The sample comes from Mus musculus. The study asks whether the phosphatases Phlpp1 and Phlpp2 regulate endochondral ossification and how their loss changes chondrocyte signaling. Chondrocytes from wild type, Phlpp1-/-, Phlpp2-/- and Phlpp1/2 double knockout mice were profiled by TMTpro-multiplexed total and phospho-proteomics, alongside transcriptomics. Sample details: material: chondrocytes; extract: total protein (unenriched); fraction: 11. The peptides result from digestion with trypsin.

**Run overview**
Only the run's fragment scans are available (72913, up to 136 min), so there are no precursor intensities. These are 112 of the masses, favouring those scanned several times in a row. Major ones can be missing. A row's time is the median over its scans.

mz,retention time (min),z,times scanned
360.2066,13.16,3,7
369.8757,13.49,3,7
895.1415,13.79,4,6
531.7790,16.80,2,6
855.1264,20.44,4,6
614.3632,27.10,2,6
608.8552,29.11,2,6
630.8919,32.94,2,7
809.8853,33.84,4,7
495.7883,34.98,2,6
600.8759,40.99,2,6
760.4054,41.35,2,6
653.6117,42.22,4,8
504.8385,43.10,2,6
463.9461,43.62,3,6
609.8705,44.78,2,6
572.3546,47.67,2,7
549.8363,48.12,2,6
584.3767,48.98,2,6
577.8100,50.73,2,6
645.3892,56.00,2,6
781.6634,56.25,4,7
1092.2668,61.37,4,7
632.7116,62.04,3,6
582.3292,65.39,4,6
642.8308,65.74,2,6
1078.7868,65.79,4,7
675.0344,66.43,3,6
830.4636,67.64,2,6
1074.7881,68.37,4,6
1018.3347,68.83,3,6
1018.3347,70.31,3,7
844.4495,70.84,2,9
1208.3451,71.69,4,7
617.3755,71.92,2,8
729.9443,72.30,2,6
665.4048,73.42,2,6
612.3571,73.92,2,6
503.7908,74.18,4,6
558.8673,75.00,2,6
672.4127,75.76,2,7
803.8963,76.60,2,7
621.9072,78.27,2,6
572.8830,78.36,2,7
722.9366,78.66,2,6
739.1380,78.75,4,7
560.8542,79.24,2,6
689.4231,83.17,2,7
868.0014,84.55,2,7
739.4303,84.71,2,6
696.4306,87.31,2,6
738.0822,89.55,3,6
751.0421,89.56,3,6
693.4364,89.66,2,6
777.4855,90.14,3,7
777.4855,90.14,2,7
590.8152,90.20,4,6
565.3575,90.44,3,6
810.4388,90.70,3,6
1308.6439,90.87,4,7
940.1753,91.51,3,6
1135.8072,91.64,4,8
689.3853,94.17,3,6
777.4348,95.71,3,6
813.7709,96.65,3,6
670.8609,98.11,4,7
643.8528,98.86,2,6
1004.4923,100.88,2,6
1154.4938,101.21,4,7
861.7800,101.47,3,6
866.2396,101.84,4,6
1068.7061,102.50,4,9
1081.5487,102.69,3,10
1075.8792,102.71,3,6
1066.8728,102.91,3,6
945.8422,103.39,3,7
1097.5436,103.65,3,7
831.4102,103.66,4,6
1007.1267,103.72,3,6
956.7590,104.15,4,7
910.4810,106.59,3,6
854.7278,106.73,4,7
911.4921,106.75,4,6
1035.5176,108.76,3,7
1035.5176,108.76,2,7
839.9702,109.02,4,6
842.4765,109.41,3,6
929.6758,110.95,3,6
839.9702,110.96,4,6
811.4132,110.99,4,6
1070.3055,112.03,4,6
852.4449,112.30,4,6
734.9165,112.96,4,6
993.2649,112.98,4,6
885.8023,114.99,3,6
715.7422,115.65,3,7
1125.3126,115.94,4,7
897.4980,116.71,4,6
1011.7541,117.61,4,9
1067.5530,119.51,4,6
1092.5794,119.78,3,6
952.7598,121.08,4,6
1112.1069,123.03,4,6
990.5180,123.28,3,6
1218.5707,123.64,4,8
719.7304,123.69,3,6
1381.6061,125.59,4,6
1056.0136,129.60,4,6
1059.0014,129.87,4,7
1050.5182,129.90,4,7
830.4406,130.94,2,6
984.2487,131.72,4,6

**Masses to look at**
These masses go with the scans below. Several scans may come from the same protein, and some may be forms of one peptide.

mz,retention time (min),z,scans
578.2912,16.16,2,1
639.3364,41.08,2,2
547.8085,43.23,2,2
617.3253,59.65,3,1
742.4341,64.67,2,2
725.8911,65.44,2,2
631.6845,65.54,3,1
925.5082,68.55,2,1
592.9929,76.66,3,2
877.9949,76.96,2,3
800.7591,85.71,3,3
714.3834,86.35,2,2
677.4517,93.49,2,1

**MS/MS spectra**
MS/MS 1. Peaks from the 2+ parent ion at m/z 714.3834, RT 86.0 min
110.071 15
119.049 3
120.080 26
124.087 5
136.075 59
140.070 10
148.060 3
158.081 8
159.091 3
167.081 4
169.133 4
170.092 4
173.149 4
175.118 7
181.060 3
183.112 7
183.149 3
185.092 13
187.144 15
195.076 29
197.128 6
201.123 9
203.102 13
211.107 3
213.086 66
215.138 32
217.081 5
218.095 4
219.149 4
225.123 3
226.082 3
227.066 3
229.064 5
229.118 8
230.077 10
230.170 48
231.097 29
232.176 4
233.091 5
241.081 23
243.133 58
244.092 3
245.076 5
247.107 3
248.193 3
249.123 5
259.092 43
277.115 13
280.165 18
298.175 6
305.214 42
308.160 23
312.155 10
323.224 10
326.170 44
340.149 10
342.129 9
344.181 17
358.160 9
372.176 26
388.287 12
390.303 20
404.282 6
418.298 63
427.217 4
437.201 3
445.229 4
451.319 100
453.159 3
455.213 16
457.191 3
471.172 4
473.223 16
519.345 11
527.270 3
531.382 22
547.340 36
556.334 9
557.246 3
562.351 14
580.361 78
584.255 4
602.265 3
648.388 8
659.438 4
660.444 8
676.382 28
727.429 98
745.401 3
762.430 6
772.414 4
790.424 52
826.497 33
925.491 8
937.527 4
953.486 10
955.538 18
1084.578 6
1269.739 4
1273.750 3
Ion assignments: 120.080 is immonium F; 203.102 is a2; 213.086 is b2-H2O; 231.097 is b2; 305.214 is intact tag; 326.170 is b3-H2O; 340.149 is internal EEV-H2O; 344.181 is b3; 358.160 is internal EEV; 372.176 is internal LEE; 445.229 is a4; 451.319 is y1; 455.213 is b4-H2O; 473.223 is b4; 562.351 is y2-H2O; 580.361 is y2; 584.255 is b5-H2O; 602.265 is b5; 727.429 is y3; 826.497 is y4; 937.527 is y5-H2O; 955.538 is y5; 1084.578 is y6
Interpretation: ETLEEVFEK(+304.21) (0.99)
From: Nucleolin (Ncl, P09405)

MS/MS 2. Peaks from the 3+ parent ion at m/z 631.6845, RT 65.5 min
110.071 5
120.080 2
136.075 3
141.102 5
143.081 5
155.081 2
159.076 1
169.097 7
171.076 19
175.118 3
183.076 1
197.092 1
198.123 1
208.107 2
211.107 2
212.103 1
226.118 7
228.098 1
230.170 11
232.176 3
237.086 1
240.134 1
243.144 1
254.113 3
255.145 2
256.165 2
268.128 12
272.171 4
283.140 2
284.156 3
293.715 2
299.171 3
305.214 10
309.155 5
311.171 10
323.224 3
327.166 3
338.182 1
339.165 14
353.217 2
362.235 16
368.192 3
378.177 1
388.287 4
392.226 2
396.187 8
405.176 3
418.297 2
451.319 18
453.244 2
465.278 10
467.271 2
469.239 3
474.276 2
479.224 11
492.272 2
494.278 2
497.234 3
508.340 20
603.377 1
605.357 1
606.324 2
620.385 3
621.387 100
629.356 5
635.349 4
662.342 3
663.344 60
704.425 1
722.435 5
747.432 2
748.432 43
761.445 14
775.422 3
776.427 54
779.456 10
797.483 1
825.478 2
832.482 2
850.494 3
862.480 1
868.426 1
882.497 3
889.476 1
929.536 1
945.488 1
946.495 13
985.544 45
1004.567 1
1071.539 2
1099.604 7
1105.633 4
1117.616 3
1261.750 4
Ion assignments: 141.102 is internal PA-CO; 143.081 is internal P(+15.99)G-CO; 155.081 is internal GP; 159.076 is internal GT; 169.097 is internal PA; 171.076 is internal P(+15.99)G; 226.118 is internal GPA; 268.128 is internal P(+15.99)GP; 283.140 is internal GPAG; 305.214 is intact tag; 327.166 is internal PAGT; 339.165 is internal P(+15.99)GPA; 362.235 is b1; 396.187 is internal P(+15.99)GPAG; 451.319 is y1; 465.278 is a2; 474.276 is y7^2; 494.278 is y8-NH3^2; 497.234 is internal P(+15.99)GPAGT; 508.340 is y2; 603.377 is y3-H2O; 606.324 is b3; 621.387 is y3; 635.349 is a4; 663.344 is b4; 704.425 is y4-H2O; 722.435 is y4; 748.432 is a5; 761.445 is y5-H2O; 776.427 is b5; 779.456 is y5; 832.482 is y6-H2O; 850.494 is y6; 889.476 is b6; 929.536 is y7-H2O; 946.495 is b7; 1004.567 is y8; 1099.604 is y9-H2O; 1117.616 is y9
Interpretation: (+304.21)-GMP(+15.99)GLP(+15.99)GPAGTP(+15.99)GK(+304.21) (0.75) / (+304.21)-GM(+15.99)PGLP(+15.99)GPAGTP(+15.99)GK(+304.21) (0.15)
From: Collagen alpha-2(V) chain (Col5a2, Q3U962)

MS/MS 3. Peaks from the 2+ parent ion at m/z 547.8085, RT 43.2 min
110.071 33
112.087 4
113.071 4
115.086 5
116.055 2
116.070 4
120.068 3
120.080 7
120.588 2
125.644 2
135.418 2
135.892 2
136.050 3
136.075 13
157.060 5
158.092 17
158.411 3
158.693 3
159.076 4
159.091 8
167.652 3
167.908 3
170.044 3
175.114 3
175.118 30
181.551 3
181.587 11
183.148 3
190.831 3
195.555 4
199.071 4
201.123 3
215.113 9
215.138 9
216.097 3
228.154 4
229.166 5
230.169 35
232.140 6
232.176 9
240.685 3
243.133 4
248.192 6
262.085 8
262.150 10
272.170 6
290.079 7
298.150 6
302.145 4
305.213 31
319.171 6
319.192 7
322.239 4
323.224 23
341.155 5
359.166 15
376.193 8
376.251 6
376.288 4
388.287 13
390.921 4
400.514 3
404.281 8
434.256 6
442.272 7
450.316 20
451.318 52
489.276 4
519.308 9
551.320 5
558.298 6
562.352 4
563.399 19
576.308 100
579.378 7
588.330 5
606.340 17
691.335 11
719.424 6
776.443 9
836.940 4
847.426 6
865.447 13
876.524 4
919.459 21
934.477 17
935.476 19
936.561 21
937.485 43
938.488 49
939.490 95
Ion assignments: 112.087 is immonium R-NH3; 158.092 is y1-NH3; 175.118 is y1; 215.113 is y2-NH3; 232.140 is y2; 302.145 is y3-NH3; 305.213 is intact tag; 319.171 is y3; 359.166 is y4-NH3; 376.193 is y4; 376.288 is a1; 404.281 is b1; 489.276 is y5; 519.308 is b2; 558.298 is y6-H2O; 576.308 is y6; 588.330 is b3-H2O; 606.340 is b3; 691.335 is y7; 719.424 is b4; 776.443 is b5
Interpretation: (+304.21)-VDSIGSGR (0.99)
From: Arf-GAP with GTPase, ANK repeat and PH domain-containing protein 3 (Agap3, Q8VHH5)

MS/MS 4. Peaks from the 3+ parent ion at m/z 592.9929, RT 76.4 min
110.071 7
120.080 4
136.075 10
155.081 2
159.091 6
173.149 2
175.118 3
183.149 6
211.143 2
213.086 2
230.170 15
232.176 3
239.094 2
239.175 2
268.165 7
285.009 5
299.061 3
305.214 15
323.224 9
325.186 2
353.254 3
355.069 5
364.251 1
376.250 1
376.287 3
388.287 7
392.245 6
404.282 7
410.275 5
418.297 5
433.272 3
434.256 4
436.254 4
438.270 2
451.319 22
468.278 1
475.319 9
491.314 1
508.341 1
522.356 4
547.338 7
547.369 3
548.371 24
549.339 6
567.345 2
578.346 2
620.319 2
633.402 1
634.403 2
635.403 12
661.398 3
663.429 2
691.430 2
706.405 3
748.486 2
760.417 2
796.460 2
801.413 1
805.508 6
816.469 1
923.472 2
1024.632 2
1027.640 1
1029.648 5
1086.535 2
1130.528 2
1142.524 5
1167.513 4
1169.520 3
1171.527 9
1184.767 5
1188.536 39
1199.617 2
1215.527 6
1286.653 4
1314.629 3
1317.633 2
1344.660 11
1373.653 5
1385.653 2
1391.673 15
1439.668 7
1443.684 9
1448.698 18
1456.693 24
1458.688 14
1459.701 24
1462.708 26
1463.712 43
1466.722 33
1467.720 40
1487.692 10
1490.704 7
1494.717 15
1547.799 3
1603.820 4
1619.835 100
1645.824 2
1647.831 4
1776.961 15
Ion assignments: 136.075 is immonium Y; 305.214 is intact tag; 364.251 is a1; 392.245 is b1; 451.319 is y1; 491.314 is b2; 578.346 is b3; 691.430 is b4; 760.417 is y4; 923.472 is y5; 1086.535 is y6; 1199.617 is y7; 1286.653 is y8; 1776.961 is precursor
Interpretation: (+304.21)-SVSLYYTGEK(+304.21) plus a sodium ion in place of a proton (+21.982 Da), site not determined (0.40)
From: Nucleolin (Ncl, P09405), if the peptide is right

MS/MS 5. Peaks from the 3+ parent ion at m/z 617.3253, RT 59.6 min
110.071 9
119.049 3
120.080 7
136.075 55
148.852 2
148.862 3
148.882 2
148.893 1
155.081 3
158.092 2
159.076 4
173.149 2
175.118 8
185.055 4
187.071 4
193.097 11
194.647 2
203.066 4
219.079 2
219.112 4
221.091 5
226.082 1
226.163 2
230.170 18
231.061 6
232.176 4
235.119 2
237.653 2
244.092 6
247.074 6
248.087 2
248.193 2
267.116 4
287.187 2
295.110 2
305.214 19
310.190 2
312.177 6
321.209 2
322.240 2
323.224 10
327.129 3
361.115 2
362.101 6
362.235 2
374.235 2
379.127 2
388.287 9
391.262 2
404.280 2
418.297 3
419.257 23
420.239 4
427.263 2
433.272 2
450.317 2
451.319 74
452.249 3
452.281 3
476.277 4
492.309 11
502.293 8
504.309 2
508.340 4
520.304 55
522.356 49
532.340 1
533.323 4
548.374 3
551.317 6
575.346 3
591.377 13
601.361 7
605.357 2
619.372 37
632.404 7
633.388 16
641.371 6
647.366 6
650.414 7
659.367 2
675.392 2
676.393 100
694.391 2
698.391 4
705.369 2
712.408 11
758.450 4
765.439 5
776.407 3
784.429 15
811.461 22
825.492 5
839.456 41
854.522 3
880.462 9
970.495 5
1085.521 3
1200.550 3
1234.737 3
Ion assignments: 136.075 is immonium Y; 193.097 is internal GY-CO; 203.066 is internal DD-CO; 219.079 is internal MD-CO; 221.091 is internal GY; 226.163 is y1^2; 231.061 is internal DD; 244.092 is internal DQ; 247.074 is internal MD; 267.116 is internal YM-CO; 295.110 is internal YM; 305.214 is intact tag; 362.101 is internal MDD; 391.262 is a1; 419.257 is b1; 451.319 is y1; 492.309 is a2; 502.293 is b2-H2O; 520.304 is b2; 522.356 is y2; 591.377 is a3; 601.361 is b3-H2O; 619.372 is b3; 632.404 is y3-H2O; 633.388 is y3-NH3; 650.414 is y3; 659.367 is b4-NH3; 676.393 is b4; 765.439 is y4; 811.461 is a5; 839.456 is b5; 880.462 is y5; 970.495 is b6; 1085.521 is b7; 1200.550 is b8
Interpretation: (+304.21)-NTVGYMDDQAK(+304.21) (0.99)
From: Collagen alpha-2(V) chain (Col5a2, Q3U962)

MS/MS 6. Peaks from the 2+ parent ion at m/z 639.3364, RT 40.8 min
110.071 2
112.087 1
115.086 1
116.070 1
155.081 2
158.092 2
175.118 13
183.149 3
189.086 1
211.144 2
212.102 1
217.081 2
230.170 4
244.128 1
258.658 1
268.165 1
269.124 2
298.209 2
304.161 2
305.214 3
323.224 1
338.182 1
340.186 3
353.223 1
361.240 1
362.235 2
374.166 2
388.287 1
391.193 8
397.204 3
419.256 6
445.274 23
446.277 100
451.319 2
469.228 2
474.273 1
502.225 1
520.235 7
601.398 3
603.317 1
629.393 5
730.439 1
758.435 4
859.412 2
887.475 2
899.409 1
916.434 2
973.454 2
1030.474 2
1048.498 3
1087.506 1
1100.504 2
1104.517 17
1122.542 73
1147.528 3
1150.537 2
Ion assignments: 112.087 is immonium R-NH3; 158.092 is y1-NH3; 175.118 is y1; 304.161 is y2; 305.214 is intact tag; 362.235 is b1; 374.166 is y3-NH3; 391.193 is y3; 419.256 is b2; 502.225 is y4-H2O; 520.235 is y4; 601.398 is a4; 629.393 is b4; 730.439 is a5; 758.435 is b5; 859.412 is y7; 887.475 is b6; 899.409 is y8-NH3; 916.434 is y8
Interpretation: (+304.21)-GGPLEESER (0.99)
From: Coiled-coil domain-containing protein 9 (Ccdc9, Q8VC31)

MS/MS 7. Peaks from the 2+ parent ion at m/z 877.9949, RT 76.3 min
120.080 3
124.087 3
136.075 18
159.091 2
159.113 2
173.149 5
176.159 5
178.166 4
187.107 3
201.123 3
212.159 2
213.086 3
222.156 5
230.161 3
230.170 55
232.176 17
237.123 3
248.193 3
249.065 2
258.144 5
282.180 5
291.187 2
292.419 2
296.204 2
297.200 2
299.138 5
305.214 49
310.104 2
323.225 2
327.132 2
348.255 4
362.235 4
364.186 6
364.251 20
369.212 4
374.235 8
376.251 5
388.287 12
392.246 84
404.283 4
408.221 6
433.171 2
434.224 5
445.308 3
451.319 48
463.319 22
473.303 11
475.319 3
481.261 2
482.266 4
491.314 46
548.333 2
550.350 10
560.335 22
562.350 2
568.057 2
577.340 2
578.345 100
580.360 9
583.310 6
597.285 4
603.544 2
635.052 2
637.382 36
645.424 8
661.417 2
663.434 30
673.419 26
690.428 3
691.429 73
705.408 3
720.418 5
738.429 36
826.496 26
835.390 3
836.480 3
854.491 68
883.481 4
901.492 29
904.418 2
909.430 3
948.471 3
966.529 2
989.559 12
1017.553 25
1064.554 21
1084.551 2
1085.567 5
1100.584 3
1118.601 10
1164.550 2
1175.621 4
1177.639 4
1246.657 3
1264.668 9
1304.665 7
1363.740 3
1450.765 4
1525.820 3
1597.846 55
Ion assignments: 136.075 is immonium Y; 159.113 is internal VS-CO; 187.107 is internal VS; 201.123 is internal SL; 299.138 is internal YY-CO; 305.214 is intact tag; 327.132 is internal YY; 364.186 is internal SLY; 364.251 is a1; 392.246 is b1; 451.319 is y1; 463.319 is a2; 473.303 is b2-H2O; 491.314 is b2; 550.350 is a3; 560.335 is b3-H2O; 562.350 is y2-H2O; 578.345 is b3; 580.360 is y2; 637.382 is y3; 663.434 is a4; 673.419 is b4-H2O; 691.429 is b4; 720.418 is y4-H2O; 738.429 is y4; 826.496 is a5; 836.480 is b5-H2O; 854.491 is b5; 883.481 is y5-H2O; 901.492 is y5; 989.559 is a6; 1017.553 is b6; 1064.554 is y6; 1100.584 is b7-H2O; 1118.601 is b7; 1175.621 is b8; 1177.639 is y7; 1246.657 is y8-H2O; 1264.668 is y8; 1304.665 is b9; 1363.740 is y9
Interpretation: (+304.21)-SVSLYYTGEK(+304.21) (0.99)
From: Nucleolin (Ncl, P09405)

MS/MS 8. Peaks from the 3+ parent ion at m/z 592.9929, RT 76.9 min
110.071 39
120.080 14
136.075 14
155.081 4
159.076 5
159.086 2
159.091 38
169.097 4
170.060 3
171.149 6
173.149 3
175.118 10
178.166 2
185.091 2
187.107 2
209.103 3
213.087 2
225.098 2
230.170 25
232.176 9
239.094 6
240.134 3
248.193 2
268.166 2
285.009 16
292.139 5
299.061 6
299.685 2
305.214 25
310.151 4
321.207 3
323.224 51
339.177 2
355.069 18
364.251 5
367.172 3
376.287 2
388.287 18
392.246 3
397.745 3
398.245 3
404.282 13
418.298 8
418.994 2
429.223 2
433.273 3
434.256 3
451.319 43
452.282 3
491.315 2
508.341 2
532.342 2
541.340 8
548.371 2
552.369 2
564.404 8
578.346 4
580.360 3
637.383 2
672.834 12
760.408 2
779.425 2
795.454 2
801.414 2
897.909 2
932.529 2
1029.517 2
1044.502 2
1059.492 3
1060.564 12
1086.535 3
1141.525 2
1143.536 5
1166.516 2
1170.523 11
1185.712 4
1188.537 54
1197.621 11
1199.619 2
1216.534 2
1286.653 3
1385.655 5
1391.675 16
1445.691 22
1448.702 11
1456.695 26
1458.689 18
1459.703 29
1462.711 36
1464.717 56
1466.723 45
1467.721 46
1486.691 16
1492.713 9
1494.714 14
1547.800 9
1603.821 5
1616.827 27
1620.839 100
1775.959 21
Ion assignments: no ion series assigned
Interpretation: unassigned

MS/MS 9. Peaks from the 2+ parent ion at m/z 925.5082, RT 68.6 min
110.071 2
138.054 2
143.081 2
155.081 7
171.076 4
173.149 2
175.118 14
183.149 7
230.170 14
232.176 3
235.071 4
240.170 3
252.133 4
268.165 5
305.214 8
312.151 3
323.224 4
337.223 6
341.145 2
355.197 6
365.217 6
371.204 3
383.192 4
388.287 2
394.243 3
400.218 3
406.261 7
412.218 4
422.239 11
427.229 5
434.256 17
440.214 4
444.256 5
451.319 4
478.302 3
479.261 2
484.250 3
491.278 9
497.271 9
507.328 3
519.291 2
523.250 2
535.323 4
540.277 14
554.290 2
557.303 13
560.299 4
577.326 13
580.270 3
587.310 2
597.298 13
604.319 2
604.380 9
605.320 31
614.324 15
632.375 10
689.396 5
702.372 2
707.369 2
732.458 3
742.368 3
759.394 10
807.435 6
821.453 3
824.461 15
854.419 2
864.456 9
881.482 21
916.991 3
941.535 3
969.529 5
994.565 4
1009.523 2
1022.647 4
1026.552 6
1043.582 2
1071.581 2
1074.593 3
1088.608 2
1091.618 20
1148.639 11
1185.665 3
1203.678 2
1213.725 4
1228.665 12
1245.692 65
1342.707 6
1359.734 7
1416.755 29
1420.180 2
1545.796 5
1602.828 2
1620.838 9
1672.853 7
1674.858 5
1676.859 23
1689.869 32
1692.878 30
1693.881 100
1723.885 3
Ion assignments: 143.081 is internal GP(+15.99)-CO; 155.081 is internal PG; 171.076 is internal GP(+15.99); 175.118 is y1; 252.133 is internal PGP; 268.165 is internal GPL; 305.214 is intact tag; 341.145 is internal GP(+15.99)P(+15.99)G; 365.217 is internal PGPL; 383.192 is internal P(+15.99)P(+15.99)GV; 406.261 is a1; 422.239 is internal PGPLG; 427.229 is y4-NH3; 434.256 is b1; 444.256 is y4; 478.302 is internal PLGPI; 491.278 is b2; 519.291 is internal PGPLGP; 535.323 is internal PLGPIG; 540.277 is y5-NH3; 557.303 is y5; 577.326 is a3; 587.310 is b3-H2O; 597.298 is y6-NH3; 605.320 is b3; 614.324 is y6; 702.372 is b4; 742.368 is b5-NH3; 759.394 is b5; 807.435 is y8-NH3; 824.461 is y8; 864.456 is y9-NH3; 881.482 is y9; 916.991 is precursor-NH3^2; 941.535 is a7; 969.529 is b7; 994.565 is y10; 1009.523 is b8-NH3; 1026.552 is b8; 1074.593 is y11-NH3; 1091.618 is y11; 1148.639 is y12; 1228.665 is y13-NH3; 1245.692 is y13; 1342.707 is y14-NH3; 1359.734 is y14; 1416.755 is y15
Interpretation: (+304.21)-EGNPGPLGPIGP(+15.99)P(+15.99)GVR (0.75)
From: Collagen alpha-2(V) chain (Col5a2, Q3U962), if the peptide is right

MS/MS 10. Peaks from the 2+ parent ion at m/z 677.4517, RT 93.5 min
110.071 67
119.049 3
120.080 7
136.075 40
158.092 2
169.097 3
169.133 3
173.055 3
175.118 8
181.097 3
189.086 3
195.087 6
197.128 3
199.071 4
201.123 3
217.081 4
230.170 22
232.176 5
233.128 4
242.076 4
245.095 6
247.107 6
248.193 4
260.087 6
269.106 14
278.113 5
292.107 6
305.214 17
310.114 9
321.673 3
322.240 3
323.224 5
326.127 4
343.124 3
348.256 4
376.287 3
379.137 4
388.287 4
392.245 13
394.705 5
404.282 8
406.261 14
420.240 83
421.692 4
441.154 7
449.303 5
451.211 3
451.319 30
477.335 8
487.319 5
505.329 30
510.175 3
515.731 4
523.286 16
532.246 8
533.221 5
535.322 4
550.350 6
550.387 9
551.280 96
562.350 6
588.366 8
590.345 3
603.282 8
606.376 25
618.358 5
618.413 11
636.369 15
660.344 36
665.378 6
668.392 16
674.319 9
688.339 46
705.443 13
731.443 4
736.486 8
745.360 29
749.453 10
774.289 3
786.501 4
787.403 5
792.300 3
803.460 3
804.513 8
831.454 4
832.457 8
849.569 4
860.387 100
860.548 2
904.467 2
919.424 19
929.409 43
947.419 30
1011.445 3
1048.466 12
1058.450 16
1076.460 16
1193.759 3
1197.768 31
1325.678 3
Ion assignments: 305.214 is intact tag; 392.245 is b1; 451.319 is y1; 477.335 is a2; 487.319 is b2-H2O; 505.329 is b2; 550.387 is y2; 618.413 is b3; 705.443 is b4; 736.486 is y4; 786.501 is b5-H2O; 804.513 is b5; 849.569 is y5
Interpretation: (+304.21)-SLLSVVK(+304.21) (0.90)
From: Interferon gamma receptor 1 (Ifngr1, P15261)

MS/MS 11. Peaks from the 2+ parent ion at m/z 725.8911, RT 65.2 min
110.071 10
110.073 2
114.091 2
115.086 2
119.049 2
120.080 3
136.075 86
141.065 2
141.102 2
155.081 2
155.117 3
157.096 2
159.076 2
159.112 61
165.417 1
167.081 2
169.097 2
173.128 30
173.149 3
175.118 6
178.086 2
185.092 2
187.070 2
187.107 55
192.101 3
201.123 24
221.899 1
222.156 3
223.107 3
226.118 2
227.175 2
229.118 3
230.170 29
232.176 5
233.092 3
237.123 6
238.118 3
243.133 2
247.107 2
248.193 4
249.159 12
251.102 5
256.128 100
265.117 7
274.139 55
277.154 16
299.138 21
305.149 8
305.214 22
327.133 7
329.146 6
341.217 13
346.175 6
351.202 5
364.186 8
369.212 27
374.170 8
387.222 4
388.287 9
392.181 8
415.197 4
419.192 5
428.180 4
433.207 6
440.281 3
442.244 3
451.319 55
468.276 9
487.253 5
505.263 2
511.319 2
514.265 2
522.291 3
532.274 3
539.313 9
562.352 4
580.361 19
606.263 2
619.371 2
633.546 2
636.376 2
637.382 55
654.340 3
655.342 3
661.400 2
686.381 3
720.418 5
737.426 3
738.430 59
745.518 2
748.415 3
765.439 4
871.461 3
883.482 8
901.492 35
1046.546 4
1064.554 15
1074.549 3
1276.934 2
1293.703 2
Relative to scan 7, the neutral mass is about 304.21 Da lighter. The peaks in common include scan 7's y1, y2, y3, y4, y5 and y6. Shifted by that mass: scan 7's b2 to 187.107, b3 to 274.139, b4 to 387.222.
Ion assignments: 136.075 is immonium Y; 141.065 is internal TG-H2O; 159.076 is internal TG; 159.112 is a2; 169.097 is b2-H2O; 173.128 is internal SL-CO; 187.070 is internal GE; 187.107 is b2; 201.123 is internal SL; 237.123 is internal YT-CO; 247.107 is internal YT-H2O; 249.159 is internal LY-CO; 256.128 is b3-H2O; 265.117 is internal YT; 274.139 is b3; 277.154 is internal LY; 299.138 is internal YY-CO; 305.214 is intact tag; 327.133 is internal YY; 346.175 is internal SLY-H2O; 364.186 is internal SLY; 369.212 is b4-H2O; 387.222 is b4; 428.180 is internal YYT; 442.244 is y5-H2O^2; 451.319 is y1; 532.274 is b5-H2O; 562.352 is y2-H2O; 580.361 is y2; 619.371 is y3-H2O; 637.382 is y3; 720.418 is y4-H2O; 738.430 is y4; 883.482 is y5-H2O; 901.492 is y5; 1046.546 is y6-H2O; 1064.554 is y6
Interpretation: SVSLYYTGEK(+304.21) (0.99)
From: Nucleolin (Ncl, P09405)

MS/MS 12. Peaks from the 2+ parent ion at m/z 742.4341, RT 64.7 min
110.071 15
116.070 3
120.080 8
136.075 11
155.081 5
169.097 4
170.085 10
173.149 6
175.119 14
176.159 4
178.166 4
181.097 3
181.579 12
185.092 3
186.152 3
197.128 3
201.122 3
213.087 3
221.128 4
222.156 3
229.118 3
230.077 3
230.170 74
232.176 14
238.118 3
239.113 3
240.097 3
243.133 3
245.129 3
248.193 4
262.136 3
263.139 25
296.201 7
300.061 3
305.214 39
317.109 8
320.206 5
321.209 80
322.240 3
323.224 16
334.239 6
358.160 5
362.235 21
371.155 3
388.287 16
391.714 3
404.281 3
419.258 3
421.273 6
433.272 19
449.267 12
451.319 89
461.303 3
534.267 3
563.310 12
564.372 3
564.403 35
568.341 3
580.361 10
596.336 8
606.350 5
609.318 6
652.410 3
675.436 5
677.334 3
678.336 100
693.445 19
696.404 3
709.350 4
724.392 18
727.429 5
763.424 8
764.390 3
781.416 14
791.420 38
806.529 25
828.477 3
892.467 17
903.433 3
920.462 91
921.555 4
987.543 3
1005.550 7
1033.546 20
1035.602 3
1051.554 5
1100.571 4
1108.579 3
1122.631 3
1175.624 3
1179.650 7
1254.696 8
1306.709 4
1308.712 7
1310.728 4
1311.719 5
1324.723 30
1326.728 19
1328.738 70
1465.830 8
Ion assignments: 305.214 is intact tag; 317.109 is internal SND; 334.239 is a1; 358.160 is internal DLE; 362.235 is b1; 421.273 is a2; 449.267 is b2; 451.319 is y1; 563.310 is b3; 564.403 is y2; 675.436 is y3-H2O; 678.336 is b4; 693.445 is y3; 763.424 is a5; 791.420 is b5; 806.529 is y4; 892.467 is a6; 903.433 is b6-NH3; 920.462 is b6; 921.555 is y5; 1005.550 is a7; 1033.546 is b7; 1035.602 is y6; 1122.631 is y7
Interpretation: (+304.21)-GSNDLEIK(+304.21) (0.99)
From: Collagen alpha-2(V) chain (Col5a2, Q3U962)
Apparently also in the isolation window: (+304.21)-QYQGPTGDSSATFEK(+304.21) (3+, m/z 742.05): 580.361 is y2; 596.336 is b2; 724.392 is b3; 727.429 is y3; 781.416 is b4; 828.477 is y4

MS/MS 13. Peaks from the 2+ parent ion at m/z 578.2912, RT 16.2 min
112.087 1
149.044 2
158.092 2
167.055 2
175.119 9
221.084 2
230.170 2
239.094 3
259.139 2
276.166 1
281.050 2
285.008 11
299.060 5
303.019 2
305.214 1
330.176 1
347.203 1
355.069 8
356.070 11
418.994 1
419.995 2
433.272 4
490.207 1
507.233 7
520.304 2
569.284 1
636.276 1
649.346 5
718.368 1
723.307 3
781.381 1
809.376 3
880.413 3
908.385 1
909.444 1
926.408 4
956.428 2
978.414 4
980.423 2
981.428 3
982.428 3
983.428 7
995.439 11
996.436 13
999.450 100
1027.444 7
Ion assignments: 112.087 is immonium R-NH3; 158.092 is y1-NH3; 175.119 is y1; 259.139 is y2-NH3; 276.166 is y2; 305.214 is intact tag; 330.176 is y3-NH3; 347.203 is y3; 433.272 is b1; 490.207 is y4-NH3; 507.233 is y4; 520.304 is b2; 569.284 is precursor-H2O^2; 636.276 is y5; 649.346 is b3; 723.307 is y6; 781.381 is a4; 809.376 is b4; 880.413 is b5
Interpretation: (+304.21)-QSEC(+57.02)ATR (0.99)
From: Trafficking protein particle complex subunit 11 (Trappc11, B2RXC1)

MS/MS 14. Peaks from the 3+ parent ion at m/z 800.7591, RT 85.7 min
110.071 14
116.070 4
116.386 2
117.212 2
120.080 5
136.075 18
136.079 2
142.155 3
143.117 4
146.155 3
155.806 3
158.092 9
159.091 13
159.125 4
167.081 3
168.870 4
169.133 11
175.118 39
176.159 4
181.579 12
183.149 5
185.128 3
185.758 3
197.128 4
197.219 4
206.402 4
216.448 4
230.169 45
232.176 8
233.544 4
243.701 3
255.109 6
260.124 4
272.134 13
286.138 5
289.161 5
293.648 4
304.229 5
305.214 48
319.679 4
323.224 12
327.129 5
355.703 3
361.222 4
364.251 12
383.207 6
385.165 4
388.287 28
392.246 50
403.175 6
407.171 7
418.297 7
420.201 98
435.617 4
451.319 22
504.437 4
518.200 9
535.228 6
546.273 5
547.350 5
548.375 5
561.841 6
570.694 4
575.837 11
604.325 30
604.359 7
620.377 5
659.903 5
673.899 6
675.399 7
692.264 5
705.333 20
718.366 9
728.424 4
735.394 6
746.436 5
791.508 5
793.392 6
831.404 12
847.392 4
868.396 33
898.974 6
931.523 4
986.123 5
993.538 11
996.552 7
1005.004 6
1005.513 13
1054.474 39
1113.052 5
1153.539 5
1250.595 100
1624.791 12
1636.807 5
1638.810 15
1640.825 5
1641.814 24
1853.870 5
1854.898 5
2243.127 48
Ion assignments: 136.075 is immonium Y; 158.092 is y1-NH3; 159.091 is immonium W; 169.133 is internal PV-CO; 175.118 is y1; 197.128 is internal PV; 272.134 is y2-NH3; 286.138 is internal GLD; 289.161 is y2; 305.214 is intact tag; 327.129 is internal PDN; 364.251 is a1; 383.207 is internal PVW; 392.246 is b1; 403.175 is y3-NH3; 407.171 is internal WYG; 420.201 is y3; 518.200 is y4-NH3; 535.228 is y4; 546.273 is internal PVWY; 547.350 is internal NK(+304.21); 575.837 is b5^2; 604.325 is b3; 673.899 is b7^2; 705.333 is y6; 718.366 is b4; 868.396 is y7; 898.974 is y12^2; 1005.004 is y14^2; 1005.513 is y14^2 M+1; 1054.474 is y8; 1153.539 is y9; 1250.595 is y10
Interpretation: (+304.21)-SPDNK(+304.21)PVWYGLDMNR (0.99)
From: Collagen alpha-2(V) chain (Col5a2, Q3U962)

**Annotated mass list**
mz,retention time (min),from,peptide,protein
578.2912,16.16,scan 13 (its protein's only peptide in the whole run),(+304.21)-QSEC(+57.02)ATR,Trappc11 (rests on one peptide)
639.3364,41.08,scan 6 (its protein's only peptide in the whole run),(+304.21)-GGPLEESER,Ccdc9 (rests on one peptide)
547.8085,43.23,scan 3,(+304.21)-VDSIGSGR,Agap3
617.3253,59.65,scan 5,(+304.21)-NTVGYMDDQAK(+304.21),Col5a2
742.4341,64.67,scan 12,(+304.21)-GSNDLEIK(+304.21),Col5a2
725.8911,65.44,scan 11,SVSLYYTGEK(+304.21),Ncl
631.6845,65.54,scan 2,(+304.21)-GMP(+15.99)GLP(+15.99)GPAGTP(+15.99)GK(+304.21) (site uncertain),Col5a2
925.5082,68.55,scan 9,(+304.21)-EGNPGPLGPIGP(+15.99)P(+15.99)GVR (uncertain),"Col5a2, if the peptide is right"
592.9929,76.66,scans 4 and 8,"(+304.21)-SVSLYYTGEK(+304.21) and a sodium ion in place of a proton (+21.982 Da), position not fixed by the fragments (only a guess)","Ncl, if the peptide is right"
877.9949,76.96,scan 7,(+304.21)-SVSLYYTGEK(+304.21),Ncl
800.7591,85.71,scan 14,(+304.21)-SPDNK(+304.21)PVWYGLDMNR,Col5a2
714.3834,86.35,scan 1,ETLEEVFEK(+304.21),Ncl
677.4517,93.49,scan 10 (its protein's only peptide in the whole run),(+304.21)-SLLSVVK(+304.21),Ifngr1 (rests on one peptide)

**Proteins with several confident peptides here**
- Scans 1, 7 and 11: 2 peptides of Nucleolin (Ncl, P09405). These scans cover residues 460-469 and 501-509 of its 707 residues. Scan 4 may belong here too.
- Scans 2, 5, 12 and 14: 4 peptides of Collagen alpha-2(V) chain (Col5a2, Q3U962). These scans cover residues 1003-1016, 1352-1366, 1405-1415 and 1425-1432 of its 1497 residues. Scan 9 may belong here too.